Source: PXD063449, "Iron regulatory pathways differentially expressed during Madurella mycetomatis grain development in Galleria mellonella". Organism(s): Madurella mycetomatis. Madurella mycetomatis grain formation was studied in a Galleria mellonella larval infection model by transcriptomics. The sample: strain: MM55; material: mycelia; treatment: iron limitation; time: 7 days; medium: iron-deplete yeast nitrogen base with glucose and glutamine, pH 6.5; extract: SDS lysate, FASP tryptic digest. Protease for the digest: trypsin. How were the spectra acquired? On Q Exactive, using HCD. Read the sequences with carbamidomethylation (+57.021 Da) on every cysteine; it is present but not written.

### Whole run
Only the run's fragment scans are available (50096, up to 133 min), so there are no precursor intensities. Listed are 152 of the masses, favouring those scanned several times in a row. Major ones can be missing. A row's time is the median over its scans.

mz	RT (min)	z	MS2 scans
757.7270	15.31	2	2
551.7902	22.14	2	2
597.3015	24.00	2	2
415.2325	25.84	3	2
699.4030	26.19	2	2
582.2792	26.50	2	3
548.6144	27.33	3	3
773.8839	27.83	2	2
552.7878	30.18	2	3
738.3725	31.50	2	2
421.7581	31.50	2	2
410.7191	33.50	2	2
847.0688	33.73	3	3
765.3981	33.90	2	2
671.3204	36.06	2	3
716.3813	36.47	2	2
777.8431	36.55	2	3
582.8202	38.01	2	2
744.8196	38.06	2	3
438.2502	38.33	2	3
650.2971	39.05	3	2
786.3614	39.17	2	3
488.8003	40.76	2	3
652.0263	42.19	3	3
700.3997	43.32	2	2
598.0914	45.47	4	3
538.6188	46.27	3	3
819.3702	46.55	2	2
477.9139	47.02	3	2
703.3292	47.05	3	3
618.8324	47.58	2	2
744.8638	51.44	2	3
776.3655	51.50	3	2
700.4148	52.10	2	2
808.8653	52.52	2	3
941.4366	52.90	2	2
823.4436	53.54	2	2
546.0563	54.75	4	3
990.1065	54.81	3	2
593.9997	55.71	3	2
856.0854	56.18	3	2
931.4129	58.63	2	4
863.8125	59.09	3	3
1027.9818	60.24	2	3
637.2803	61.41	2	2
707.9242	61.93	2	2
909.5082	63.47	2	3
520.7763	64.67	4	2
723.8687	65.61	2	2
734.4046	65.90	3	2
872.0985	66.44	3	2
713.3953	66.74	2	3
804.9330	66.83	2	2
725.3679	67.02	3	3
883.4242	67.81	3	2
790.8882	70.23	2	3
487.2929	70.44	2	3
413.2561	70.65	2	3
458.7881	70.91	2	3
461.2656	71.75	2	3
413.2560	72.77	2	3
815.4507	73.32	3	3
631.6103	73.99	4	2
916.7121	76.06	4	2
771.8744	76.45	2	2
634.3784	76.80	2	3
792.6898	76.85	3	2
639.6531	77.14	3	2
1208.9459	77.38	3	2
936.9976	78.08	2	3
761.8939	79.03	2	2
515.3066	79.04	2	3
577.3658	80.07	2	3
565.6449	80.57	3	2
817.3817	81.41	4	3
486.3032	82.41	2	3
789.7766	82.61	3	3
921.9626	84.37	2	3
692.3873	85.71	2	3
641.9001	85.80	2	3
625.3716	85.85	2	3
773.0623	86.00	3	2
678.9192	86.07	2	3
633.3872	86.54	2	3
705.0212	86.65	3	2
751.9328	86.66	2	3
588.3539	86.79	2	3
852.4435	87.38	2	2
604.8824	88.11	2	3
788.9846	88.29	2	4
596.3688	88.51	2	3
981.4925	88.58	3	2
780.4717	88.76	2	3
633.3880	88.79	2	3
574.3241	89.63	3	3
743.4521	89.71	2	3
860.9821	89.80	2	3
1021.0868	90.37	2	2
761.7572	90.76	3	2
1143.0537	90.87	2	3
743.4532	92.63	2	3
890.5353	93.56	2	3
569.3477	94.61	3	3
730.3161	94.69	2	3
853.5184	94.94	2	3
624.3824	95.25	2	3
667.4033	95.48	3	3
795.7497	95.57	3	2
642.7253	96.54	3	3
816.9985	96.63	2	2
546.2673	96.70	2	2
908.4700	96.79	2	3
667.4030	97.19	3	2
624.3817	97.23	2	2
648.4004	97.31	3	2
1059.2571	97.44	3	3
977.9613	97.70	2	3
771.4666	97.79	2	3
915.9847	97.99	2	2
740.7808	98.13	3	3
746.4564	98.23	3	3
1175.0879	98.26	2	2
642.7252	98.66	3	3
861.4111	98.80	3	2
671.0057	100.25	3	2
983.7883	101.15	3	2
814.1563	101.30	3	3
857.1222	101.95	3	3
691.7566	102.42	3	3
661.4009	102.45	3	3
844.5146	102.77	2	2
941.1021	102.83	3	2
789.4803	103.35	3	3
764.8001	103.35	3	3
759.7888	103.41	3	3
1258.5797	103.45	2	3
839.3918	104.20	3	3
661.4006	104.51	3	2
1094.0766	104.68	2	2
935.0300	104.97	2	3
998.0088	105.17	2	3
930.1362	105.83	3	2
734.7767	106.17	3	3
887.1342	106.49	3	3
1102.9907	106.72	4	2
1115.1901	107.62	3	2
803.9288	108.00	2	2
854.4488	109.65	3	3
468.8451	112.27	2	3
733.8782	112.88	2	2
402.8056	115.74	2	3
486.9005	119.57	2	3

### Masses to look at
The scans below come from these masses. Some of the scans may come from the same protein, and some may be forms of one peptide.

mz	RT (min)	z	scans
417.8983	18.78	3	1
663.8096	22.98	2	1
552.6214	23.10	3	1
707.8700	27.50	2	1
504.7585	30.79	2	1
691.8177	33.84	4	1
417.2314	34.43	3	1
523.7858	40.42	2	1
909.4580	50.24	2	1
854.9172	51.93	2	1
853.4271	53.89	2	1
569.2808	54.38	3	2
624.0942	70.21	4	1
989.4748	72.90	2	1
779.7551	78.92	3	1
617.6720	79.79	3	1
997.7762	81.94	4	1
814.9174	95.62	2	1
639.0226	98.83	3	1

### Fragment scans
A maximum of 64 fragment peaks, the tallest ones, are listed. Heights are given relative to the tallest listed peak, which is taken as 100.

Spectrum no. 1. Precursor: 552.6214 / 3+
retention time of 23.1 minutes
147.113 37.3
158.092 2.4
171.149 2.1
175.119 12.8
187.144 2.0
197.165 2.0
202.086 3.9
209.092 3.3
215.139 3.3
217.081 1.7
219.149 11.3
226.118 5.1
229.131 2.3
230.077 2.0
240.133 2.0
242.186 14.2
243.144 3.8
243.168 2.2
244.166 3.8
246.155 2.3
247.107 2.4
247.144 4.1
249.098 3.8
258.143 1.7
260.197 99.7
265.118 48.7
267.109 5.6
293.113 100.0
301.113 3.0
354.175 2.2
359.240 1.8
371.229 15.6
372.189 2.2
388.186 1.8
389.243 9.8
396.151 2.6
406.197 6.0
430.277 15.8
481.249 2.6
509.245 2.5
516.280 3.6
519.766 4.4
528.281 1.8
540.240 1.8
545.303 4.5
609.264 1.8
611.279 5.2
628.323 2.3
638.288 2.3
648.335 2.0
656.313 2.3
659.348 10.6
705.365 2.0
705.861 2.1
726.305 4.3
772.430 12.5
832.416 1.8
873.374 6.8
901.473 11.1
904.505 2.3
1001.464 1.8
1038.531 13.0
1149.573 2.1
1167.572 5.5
Peak annotations:
mz,ion
175.119,y1
246.155,y2
359.240,y3
430.277,y4
545.303,y5
659.348,y6
772.430,y7
901.473,y8
1038.531,y9
519.766,y9^2+
1167.572,y10
648.335,y11^2+
705.365,y12^2+
247.144,b2
705.861,b12^2+
158.092,y1-NH3
528.281,y5-NH3
1149.573,y10-H2O
229.131,b2-H2O
219.149,a2
301.113,internal NDA
354.175,internal NKE-H2O
372.189,internal NKE
396.151,internal EHE
509.245,internal NKEH
Assignment: VFNKEHELNDALAR
Reliability: 99%
Likely interfering peptide: GTLTNGNKFDASYDR (3+), giving y4 540.240, y5 611.279, y6 726.305, y7 873.374, y8 1001.464

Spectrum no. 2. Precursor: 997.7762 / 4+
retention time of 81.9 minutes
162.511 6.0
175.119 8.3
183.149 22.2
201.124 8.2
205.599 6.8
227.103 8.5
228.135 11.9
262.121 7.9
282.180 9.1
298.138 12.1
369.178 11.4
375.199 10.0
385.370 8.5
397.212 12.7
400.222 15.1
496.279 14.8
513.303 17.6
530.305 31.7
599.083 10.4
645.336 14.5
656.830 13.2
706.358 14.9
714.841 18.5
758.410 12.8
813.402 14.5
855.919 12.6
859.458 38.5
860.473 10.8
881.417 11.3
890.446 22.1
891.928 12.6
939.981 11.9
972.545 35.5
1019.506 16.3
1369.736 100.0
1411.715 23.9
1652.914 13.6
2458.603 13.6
Peak annotations:
mz,ion
175.119,y1
530.305,y5
645.336,y6
758.410,y7
859.458,y8
972.545,y9
1019.506,b10
656.830,b13^2+
1411.715,b14
706.358,b14^2+
890.446,b18^2+
939.981,b19^2+
228.135,internal AVG
282.180,internal PIA
298.138,internal PEA
369.178,internal PEAA
397.212,internal VPEA
Assignment: YSGASHGFIVGHVVPEAAVGGPIALVENGDIITIDAVANR selected as M+2
Reliability: 85%

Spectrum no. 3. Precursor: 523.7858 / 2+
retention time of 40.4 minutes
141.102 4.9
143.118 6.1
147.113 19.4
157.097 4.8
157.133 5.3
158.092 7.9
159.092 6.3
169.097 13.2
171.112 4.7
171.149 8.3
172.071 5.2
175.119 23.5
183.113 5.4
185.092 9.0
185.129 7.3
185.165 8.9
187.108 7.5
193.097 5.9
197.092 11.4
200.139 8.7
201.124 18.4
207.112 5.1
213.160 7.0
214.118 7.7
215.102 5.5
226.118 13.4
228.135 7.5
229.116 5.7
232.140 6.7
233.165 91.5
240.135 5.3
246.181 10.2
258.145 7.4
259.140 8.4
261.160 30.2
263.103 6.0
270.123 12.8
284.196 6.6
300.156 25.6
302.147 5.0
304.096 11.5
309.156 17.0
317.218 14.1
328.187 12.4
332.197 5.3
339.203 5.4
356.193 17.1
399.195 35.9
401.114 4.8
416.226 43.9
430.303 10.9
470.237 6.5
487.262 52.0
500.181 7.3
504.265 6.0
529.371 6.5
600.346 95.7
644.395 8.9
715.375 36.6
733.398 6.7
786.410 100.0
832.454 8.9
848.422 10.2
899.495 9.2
Peak annotations:
mz,ion
175.119,y1
232.140,y2
416.226,y4
487.262,y5
600.346,y6
715.375,y7
786.410,y8
899.495,y9
261.160,b2
332.197,b3
158.092,y1-NH3
302.147,y3-NH3
399.195,y4-NH3
470.237,y5-NH3
233.165,a2
141.102,internal AP-CO
157.097,internal PS-CO
157.133,internal LA-CO
169.097,internal AP
185.092,internal PS
185.129,internal LA
201.124,internal DL-CO
229.116,internal DL
300.156,internal LAD
Assignment: FLADLAPSGR
Reliability: 99%

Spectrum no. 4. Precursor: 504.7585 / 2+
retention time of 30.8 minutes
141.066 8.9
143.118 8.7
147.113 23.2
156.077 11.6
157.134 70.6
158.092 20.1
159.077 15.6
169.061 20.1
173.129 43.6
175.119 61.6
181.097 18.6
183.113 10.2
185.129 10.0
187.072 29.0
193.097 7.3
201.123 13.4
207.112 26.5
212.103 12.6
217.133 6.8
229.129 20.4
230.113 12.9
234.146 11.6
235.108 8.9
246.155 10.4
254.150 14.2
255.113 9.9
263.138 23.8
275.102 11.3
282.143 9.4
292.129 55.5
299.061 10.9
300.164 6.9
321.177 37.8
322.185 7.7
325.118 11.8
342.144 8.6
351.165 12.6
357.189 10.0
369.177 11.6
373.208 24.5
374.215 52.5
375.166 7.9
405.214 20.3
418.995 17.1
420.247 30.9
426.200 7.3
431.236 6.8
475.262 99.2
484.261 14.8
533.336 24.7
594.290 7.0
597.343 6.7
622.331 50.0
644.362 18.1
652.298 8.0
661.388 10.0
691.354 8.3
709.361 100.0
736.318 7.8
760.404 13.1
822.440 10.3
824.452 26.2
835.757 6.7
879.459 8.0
Peak annotations:
mz,ion
175.119,y1
246.155,y2
374.215,y4
475.262,y5
622.331,y6
709.361,y7
822.440,y8
879.459,y9
187.072,b2
158.092,y1-NH3
229.129,y2-NH3
300.164,y3-NH3
357.189,y4-NH3
691.354,y7-H2O
431.236,y9-H2O^2+
169.061,b2-H2O
282.143,b3-H2O
369.177,b4-H2O
159.077,a2
173.129,internal LS-CO
183.113,internal LS-H2O
201.123,internal LS
207.112,internal SF-CO
212.103,internal TGA-H2O
230.113,internal TGA
235.108,internal SF
405.214,internal GLSF
Assignment: EGLSFTGAAR
Reliability: 99%

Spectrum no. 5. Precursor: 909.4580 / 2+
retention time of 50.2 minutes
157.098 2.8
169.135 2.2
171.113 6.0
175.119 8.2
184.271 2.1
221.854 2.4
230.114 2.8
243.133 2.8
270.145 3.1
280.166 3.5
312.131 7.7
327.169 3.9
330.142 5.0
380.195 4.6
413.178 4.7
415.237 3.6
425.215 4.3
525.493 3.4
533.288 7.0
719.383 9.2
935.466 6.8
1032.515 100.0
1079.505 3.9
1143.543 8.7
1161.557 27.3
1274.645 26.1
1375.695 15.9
Peak annotations:
mz,ion
175.119,y1
533.288,y5
719.383,y7
935.466,y9
1032.515,y10
1161.557,y11
1274.645,y12
1375.695,y13
171.113,b2
1143.543,y11-H2O
425.215,b6-H2O
157.098,internal VG
230.114,internal GAT
243.133,internal LE
Assignment: LGGSGATLEPSESVGGMLR
Reliability: 99%

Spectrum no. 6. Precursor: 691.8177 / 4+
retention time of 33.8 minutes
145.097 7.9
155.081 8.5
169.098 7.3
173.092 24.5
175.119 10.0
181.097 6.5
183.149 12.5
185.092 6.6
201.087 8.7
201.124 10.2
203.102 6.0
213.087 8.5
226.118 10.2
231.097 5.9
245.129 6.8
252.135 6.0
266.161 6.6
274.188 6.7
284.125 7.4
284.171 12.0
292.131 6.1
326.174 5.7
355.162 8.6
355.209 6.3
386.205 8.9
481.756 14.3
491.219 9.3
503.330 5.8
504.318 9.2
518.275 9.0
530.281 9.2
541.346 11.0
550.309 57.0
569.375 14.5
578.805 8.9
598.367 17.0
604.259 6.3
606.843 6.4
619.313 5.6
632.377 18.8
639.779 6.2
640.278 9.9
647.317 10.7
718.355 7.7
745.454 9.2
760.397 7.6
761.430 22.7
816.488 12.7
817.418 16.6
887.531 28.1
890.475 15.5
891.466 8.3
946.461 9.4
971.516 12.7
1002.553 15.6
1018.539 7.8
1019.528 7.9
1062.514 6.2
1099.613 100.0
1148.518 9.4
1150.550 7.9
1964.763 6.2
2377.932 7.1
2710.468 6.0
Peak annotations:
mz,ion
284.171,y2
355.209,y3
518.275,y4
647.317,y5
760.397,y6
817.418,y7
946.461,y8
1148.518,y10
226.118,b3
266.161,y2-H2O
Assignment: AGPATEEDSYKADAPLSDEGIEYAHK
Reliability: 90%

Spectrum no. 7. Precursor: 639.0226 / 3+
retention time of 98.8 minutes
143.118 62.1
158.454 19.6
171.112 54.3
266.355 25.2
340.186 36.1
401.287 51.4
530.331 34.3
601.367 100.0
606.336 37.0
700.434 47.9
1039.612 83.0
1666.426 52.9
Peak annotations:
mz,ion
401.287,y3
530.331,y4
601.367,y5
700.434,y6
1039.612,y9
171.112,b2
143.118,a2
340.186,internal PEL
Assignment: GLEDVSKFPELVAELLR
Reliability: 90%

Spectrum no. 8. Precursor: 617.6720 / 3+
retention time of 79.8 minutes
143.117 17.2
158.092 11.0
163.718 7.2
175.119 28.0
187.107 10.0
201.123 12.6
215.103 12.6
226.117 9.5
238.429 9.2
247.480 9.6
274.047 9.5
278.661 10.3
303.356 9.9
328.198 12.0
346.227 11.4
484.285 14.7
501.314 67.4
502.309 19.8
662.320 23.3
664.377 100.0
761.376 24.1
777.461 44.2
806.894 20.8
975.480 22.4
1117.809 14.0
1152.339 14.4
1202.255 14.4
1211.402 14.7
Peak annotations:
mz,ion
175.119,y1
501.314,y5
664.377,y6
777.461,y7
662.320,b6
761.376,b7
975.480,b9
158.092,y1-NH3
328.198,y3-NH3
484.285,y5-NH3
226.117,b2-H2O
187.107,internal VD-CO
215.103,internal VD
Assignment: KDDFVGVVDVIYGVGLR
Reliability: 90%

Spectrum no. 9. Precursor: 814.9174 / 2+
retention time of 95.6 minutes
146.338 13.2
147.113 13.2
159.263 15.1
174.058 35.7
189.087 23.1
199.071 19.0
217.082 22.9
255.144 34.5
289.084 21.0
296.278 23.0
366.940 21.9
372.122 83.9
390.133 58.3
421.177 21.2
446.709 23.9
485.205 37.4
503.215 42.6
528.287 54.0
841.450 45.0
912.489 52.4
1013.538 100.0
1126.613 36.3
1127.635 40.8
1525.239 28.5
Peak annotations:
mz,ion
528.287,y5
841.450,y8
912.489,y9
1013.538,y10
1126.613,y11
174.058,b1
289.084,b2
390.133,b3
503.215,b4
255.144,y2-NH3
372.122,b3-H2O
485.205,b4-H2O
189.087,internal DT-CO
199.071,internal DT-H2O
217.082,internal DT
Assignment: (ac)-MDTLLTAEIAANAPR
Reliability: 99%

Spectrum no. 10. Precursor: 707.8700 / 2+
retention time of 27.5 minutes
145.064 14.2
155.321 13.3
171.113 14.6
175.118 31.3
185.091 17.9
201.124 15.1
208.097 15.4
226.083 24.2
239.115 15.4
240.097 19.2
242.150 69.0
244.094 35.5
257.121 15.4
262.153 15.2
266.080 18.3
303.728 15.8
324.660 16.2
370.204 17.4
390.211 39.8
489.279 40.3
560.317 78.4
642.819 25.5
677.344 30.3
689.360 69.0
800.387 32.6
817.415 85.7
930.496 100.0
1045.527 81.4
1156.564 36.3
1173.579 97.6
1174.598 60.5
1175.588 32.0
Peak annotations:
mz,ion
175.118,y1
262.153,y2
390.211,y3
489.279,y4
560.317,y5
689.360,y6
817.415,y7
930.496,y8
1045.527,y9
1173.579,y10
242.150,b2
370.204,b3
800.387,y7-NH3
1156.564,y10-NH3
642.819,y11-NH3^2+
171.113,internal AV
244.094,internal QD
Assignment: LQQDLQEAVQSR
Reliability: 99%

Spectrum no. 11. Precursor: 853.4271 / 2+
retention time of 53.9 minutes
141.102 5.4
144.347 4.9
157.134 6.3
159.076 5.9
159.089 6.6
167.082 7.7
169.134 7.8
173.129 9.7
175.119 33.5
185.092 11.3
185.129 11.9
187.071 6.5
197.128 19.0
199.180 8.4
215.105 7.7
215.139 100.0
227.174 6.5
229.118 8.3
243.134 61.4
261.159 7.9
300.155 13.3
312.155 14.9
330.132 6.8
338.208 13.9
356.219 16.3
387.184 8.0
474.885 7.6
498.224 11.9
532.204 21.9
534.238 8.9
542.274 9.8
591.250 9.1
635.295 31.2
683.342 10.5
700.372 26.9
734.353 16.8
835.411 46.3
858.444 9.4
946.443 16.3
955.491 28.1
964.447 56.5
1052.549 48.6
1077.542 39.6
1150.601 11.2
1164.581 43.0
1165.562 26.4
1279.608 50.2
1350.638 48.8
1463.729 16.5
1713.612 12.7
Peak annotations:
mz,ion
175.119,y1
534.238,y4
635.295,y5
734.353,y6
835.411,y7
964.447,y8
1077.542,y9
1164.581,y10
1279.608,y11
1350.638,y12
1463.729,y13
243.134,b2
356.219,b3
542.274,b5
946.443,y8-H2O
338.208,b3-H2O
215.139,a2
157.134,internal IA-CO
159.076,internal AD-CO
185.129,internal IA
187.071,internal AD
199.180,internal II-CO
227.174,internal II
300.155,internal IAD
Assignment: EIIADSIETVTCAQR
Reliability: 99%

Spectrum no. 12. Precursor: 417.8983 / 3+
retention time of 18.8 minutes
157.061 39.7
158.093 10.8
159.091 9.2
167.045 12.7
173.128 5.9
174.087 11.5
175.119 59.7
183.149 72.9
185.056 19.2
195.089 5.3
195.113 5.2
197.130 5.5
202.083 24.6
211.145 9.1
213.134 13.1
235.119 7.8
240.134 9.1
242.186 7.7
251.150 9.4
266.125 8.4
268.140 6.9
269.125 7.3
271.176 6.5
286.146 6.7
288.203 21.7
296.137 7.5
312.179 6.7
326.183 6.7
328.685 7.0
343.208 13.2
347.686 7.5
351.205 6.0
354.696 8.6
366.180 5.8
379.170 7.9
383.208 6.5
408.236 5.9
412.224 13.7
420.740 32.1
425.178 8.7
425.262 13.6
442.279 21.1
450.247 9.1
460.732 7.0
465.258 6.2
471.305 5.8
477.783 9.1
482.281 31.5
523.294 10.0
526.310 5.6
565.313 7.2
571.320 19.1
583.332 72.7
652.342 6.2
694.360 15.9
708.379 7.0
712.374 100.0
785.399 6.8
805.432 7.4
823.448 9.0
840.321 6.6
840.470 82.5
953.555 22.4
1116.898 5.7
Peak annotations:
mz,ion
175.119,y1
288.203,y2
425.262,y3
213.134,y3^2+
482.281,y4
583.332,y5
712.374,y6
840.470,y7
420.740,y7^2+
953.555,y8
202.083,b2
412.224,b4
158.093,y1-NH3
271.176,y2-NH3
408.236,y3-NH3
465.258,y4-NH3
694.360,y6-H2O
347.686,y6-H2O^2+
823.448,y7-NH3
185.056,b2-NH3
523.294,b5-NH3
174.087,a2
183.149,internal PI-CO
195.089,internal GH
211.145,internal PI
242.186,internal IK
251.150,internal HI
296.137,internal TGH
425.178,internal ETGH
Assignment: SNPIKETGHIR
Reliability: 99%

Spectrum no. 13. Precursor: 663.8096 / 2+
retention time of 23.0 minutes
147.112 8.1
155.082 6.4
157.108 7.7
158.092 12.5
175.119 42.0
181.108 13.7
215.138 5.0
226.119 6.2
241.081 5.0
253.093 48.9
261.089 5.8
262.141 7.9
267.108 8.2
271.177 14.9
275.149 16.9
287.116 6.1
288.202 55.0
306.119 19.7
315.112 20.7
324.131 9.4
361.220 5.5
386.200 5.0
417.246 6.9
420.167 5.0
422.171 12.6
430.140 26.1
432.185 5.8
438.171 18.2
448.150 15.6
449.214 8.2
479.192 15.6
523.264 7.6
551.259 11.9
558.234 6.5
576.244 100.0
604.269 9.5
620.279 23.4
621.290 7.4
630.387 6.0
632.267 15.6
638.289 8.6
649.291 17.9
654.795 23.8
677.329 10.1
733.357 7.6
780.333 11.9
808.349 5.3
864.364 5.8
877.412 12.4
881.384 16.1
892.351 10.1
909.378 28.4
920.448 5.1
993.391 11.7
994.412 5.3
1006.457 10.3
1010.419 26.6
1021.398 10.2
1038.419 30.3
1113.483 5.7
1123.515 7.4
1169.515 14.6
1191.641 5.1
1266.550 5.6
Peak annotations:
mz,ion
147.112,y1
262.141,y2
422.171,y3
479.192,y4
576.244,y5
253.093,b2
324.131,b3
438.171,b4
551.259,b5
638.289,b6
558.234,y5-H2O
306.119,b3-H2O
420.167,b4-H2O
620.279,b6-H2O
733.357,b7-H2O
523.264,a5
315.112,internal PGC
430.140,internal PGCD
Assignment: HDANISIPGCDK
Reliability: 99%

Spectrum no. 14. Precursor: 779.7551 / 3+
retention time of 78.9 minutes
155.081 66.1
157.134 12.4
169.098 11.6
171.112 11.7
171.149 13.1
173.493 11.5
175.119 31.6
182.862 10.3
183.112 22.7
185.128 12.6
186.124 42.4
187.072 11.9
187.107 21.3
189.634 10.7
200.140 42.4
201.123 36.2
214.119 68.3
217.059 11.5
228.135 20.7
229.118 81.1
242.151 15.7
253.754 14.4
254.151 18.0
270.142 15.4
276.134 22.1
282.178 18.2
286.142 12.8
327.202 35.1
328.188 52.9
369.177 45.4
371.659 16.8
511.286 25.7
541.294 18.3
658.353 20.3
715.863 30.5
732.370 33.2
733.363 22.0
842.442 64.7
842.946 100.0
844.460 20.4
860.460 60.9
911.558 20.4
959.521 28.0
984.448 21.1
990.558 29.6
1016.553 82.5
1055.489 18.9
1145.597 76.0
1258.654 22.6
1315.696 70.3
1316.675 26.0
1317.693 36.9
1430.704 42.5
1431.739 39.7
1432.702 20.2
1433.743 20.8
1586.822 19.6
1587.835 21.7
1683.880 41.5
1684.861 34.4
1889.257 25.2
Peak annotations:
mz,ion
175.119,y1
732.370,y5
860.460,y6
959.521,y7
1016.553,y8
1145.597,y9
1258.654,y10
1315.696,y11
658.353,y11^2+
1430.704,y12
715.863,y12^2+
1586.822,y14
1683.880,y15
842.442,y15^2+
229.118,b2
328.188,b3
541.294,b5
201.123,a2
155.081,internal PG
171.112,internal GL
186.124,internal VN-CO
187.072,internal EG
200.140,internal NI-CO
214.119,internal VN
228.135,internal NI
254.151,internal PGV
286.142,internal DGL
327.202,internal VNI
369.177,internal PGVD
842.946,y15^2+ isotope
1587.835,y14 isotope
Assignment: IDVVNIPGVDGLEGVKWELER
Reliability: 99%

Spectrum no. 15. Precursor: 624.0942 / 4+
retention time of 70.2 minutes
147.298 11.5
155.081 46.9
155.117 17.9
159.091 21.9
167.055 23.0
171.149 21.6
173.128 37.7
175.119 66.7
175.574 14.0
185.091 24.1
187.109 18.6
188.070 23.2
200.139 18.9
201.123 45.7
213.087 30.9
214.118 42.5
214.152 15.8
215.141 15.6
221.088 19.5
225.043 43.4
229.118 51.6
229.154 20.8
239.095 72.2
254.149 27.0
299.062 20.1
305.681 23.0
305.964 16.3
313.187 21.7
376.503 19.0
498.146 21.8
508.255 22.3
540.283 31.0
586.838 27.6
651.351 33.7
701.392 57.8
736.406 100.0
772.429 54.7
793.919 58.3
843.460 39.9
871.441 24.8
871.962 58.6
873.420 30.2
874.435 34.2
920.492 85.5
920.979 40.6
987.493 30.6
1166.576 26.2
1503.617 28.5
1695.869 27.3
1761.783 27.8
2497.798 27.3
Relative to scan 14, the neutral mass is about 156.10 Da heavier. Shared peaks include scan 14's b2 and y1. Shifted by that mass, divided by the ion's charge: that scan's y11^2+ to 736.406 (y12^2+ here), y12^2+ to 793.919 (y13^2+ here), y15^2+ to 920.492 (y16^2+ here).
Peak annotations:
mz,ion
175.119,y1
586.838,y9^2+
651.351,y10^2+
736.406,y12^2+
793.919,y13^2+
843.460,y14^2+
871.962,y15^2+
920.492,y16^2+
229.118,b2
871.441,y6-NH3
201.123,a2
254.149,internal PGV
313.187,internal VVN
159.091,imm W
Assignment: IDVVNIPGVDGLEGVKWELERR
Reliability: 90%

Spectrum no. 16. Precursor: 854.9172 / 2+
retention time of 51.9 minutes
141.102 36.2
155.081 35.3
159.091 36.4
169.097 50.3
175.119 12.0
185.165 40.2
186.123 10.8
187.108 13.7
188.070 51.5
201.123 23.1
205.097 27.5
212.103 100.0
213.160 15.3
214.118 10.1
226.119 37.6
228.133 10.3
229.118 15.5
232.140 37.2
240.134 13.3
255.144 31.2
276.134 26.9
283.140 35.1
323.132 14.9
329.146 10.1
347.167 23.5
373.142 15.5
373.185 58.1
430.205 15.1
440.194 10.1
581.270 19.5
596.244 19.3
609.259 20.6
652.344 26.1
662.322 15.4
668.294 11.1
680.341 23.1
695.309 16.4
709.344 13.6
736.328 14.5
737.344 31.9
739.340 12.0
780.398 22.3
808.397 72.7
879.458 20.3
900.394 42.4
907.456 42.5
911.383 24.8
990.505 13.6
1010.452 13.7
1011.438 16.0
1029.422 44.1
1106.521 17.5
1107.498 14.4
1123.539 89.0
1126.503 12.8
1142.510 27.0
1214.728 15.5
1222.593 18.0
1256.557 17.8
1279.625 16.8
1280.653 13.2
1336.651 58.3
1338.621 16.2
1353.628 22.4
Peak annotations:
mz,ion
205.097,y1
276.134,y2
373.185,y3
430.205,y4
213.160,b2
680.341,b7
737.344,b8
808.397,b9
907.456,b10
1123.539,b12
1222.593,b13
1279.625,b14
1336.651,b15
662.322,b7-H2O
990.505,b11-H2O
185.165,a2
652.344,a7
780.398,a9
212.103,internal GGP
214.118,internal VGG
226.119,internal GPA
228.133,internal GAV
283.140,internal GGPA
329.146,internal DVGG
159.091,imm W
Assignment: LVGDASHGAVTDVGGPAW
Reliability: 99%

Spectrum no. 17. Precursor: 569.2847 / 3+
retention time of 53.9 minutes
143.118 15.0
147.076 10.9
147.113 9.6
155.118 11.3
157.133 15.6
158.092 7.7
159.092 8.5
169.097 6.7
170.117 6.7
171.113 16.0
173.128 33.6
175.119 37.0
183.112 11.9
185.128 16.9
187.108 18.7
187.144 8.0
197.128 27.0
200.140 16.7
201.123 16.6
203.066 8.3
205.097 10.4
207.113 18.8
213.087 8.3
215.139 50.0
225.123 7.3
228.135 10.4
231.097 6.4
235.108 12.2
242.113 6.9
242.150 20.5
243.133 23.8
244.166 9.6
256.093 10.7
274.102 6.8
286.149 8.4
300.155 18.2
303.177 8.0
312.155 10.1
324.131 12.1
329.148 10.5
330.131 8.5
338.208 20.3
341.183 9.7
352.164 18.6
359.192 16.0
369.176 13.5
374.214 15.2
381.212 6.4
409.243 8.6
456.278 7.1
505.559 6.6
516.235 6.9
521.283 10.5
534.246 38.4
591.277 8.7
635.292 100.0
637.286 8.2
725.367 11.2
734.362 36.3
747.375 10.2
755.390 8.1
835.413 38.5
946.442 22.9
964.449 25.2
The same neutral mass as scan 11, in a different charge state and at about the same time. Recurring here: scan 11's b2, y1, y4, y5, y6, y7 and y8.
Peak annotations:
mz,ion
175.119,y1
303.177,y2
374.214,y3
534.246,y4
635.292,y5
734.362,y6
835.413,y7
964.449,y8
243.133,b2
158.092,y1-NH3
286.149,y2-NH3
516.235,y4-H2O
946.442,y8-H2O
225.123,b2-H2O
338.208,b3-H2O
409.243,b4-H2O
215.139,a2
157.133,internal IA-CO
173.128,internal SI-CO
183.112,internal SI-H2O
185.128,internal IA
201.123,internal SI
203.066,internal DS
213.087,internal ET-H2O
231.097,internal ET
256.093,internal ADS-H2O
274.102,internal ADS
300.155,internal IAD
Assignment: EIIADSIETVTCAQR
Reliability: 99%

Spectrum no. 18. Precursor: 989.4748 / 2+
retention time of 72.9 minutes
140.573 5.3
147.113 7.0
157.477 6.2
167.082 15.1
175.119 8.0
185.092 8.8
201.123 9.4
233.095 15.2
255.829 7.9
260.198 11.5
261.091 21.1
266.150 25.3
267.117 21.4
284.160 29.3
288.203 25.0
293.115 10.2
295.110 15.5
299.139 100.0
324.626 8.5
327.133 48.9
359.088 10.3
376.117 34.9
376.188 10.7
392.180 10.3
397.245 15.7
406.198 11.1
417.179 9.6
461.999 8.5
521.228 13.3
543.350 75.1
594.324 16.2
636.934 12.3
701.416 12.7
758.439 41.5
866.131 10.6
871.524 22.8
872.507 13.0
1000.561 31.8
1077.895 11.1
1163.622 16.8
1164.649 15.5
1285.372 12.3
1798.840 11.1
Peak annotations:
mz,ion
147.113,y1
260.198,y2
543.350,y5
701.416,y7
758.439,y8
871.524,y9
1000.561,y10
1163.622,y11
327.133,b2
299.139,a2
167.082,internal PS-H2O
185.092,internal PS
233.095,internal ME-CO
261.091,internal ME
266.150,internal PSV-H2O
267.117,internal YM-CO
284.160,internal PSV
293.115,internal YE
295.110,internal YM
376.117,internal MED
392.180,internal DLY
397.245,internal PSVL
406.198,internal LYE
Assignment: YYMEDLYEIGGTPSVLK
Reliability: 99%

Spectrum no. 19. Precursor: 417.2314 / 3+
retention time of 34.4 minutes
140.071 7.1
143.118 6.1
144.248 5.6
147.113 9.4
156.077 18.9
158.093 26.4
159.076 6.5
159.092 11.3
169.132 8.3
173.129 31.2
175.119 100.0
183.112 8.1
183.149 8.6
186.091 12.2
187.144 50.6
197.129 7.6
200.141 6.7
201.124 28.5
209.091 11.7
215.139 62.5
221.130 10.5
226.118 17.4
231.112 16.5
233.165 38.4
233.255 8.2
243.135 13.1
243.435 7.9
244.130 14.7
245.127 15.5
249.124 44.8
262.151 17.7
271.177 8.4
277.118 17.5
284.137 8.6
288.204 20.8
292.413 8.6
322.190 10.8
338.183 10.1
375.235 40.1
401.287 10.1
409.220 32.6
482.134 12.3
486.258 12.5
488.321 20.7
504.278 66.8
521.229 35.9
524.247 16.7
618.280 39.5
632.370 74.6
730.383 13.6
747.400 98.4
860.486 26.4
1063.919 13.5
Peak annotations:
mz,ion
175.119,y1
262.151,y2
375.235,y3
504.278,y4
632.370,y5
747.400,y6
860.486,y7
243.135,b2
158.093,y1-NH3
245.127,y2-NH3
244.130,y4-NH3^2+
215.139,a2
173.129,internal IS-CO
183.112,internal IS-H2O
201.124,internal IS
249.124,internal EF-CO
277.118,internal EF
486.258,internal IDKE
Assignment: LEFIDKEISR
Reliability: 99%

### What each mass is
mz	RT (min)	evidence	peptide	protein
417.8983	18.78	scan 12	SNPIKETGHIR	dihydroxy-acid dehydratase (A0A175WHF6)
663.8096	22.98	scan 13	HDANISIPGCDK	dihydroxy-acid dehydratase (A0A175WHF6)
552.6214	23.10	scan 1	VFNKEHELNDALAR	dihydroxy-acid dehydratase (A0A175WHF6)
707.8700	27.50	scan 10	LQQDLQEAVQSR	Prefoldin subunit 6 (A0A175VPY9)
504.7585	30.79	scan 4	EGLSFTGAAR	dihydroxy-acid dehydratase (A0A175WHF6)
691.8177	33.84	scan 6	AGPATEEDSYKADAPLSDEGIEYAHK	6-phosphofructo-2-kinase domain-containing protein (A0A175W5B8)
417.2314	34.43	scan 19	LEFIDKEISR	Prefoldin subunit 6 (A0A175VPY9)
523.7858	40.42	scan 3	FLADLAPSGR	dihydroxy-acid dehydratase (A0A175WHF6)
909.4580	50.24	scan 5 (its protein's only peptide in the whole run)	LGGSGATLEPSESVGGMLR	C-factor (A0A175WGB5) (rests on one peptide)
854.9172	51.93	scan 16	LVGDASHGAVTDVGGPAW	dihydroxy-acid dehydratase (A0A175WHF6)
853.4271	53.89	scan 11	EIIADSIETVTCAQR	dihydroxy-acid dehydratase (A0A175WHF6)
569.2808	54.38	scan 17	EIIADSIETVTCAQR	dihydroxy-acid dehydratase (A0A175WHF6)
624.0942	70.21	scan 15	IDVVNIPGVDGLEGVKWELERR	dihydroxy-acid dehydratase (A0A175WHF6)
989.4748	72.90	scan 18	YYMEDLYEIGGTPSVLK	dihydroxy-acid dehydratase (A0A175WHF6)
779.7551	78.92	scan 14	IDVVNIPGVDGLEGVKWELER	dihydroxy-acid dehydratase (A0A175WHF6)
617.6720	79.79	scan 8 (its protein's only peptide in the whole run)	KDDFVGVVDVIYGVGLR	Ribosome-releasing factor 2, mitochondrial (A0A175WAB1) (rests on one peptide)
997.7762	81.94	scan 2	YSGASHGFIVGHVVPEAAVGGPIALVENGDIITIDAVANR selected as M+2	dihydroxy-acid dehydratase (A0A175WHF6)
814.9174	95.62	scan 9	(ac)-MDTLLTAEIAANAPR	6-phosphofructo-2-kinase domain-containing protein (A0A175W5B8)
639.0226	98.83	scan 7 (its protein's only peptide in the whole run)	GLEDVSKFPELVAELLR	Dipeptidase (A0A175W4Q1) (rests on one peptide)

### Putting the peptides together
- Scans 1, 2, 3, 4, 11, 12, 13, 14, 15, 16, 17 and 18: 11 peptides of dihydroxy-acid dehydratase (MMYC01_200388, A0A175WHF6). These scans cover residues 80-106, 299-325, 366-376, 395-418, 469-530 and 552-569 of its 569 residues.
- Scans 6 and 9: 2 peptides of 6-phosphofructo-2-kinase domain-containing protein (MMYC01_203643, A0A175W5B8). These scans cover residues 1-15 and 274-299 of its 539 residues.
- Scans 10 and 19: 2 peptides of Prefoldin subunit 6 (MMYC01_210305, A0A175VPY9). These scans cover residues 18-29 and 79-88 of its 124 residues.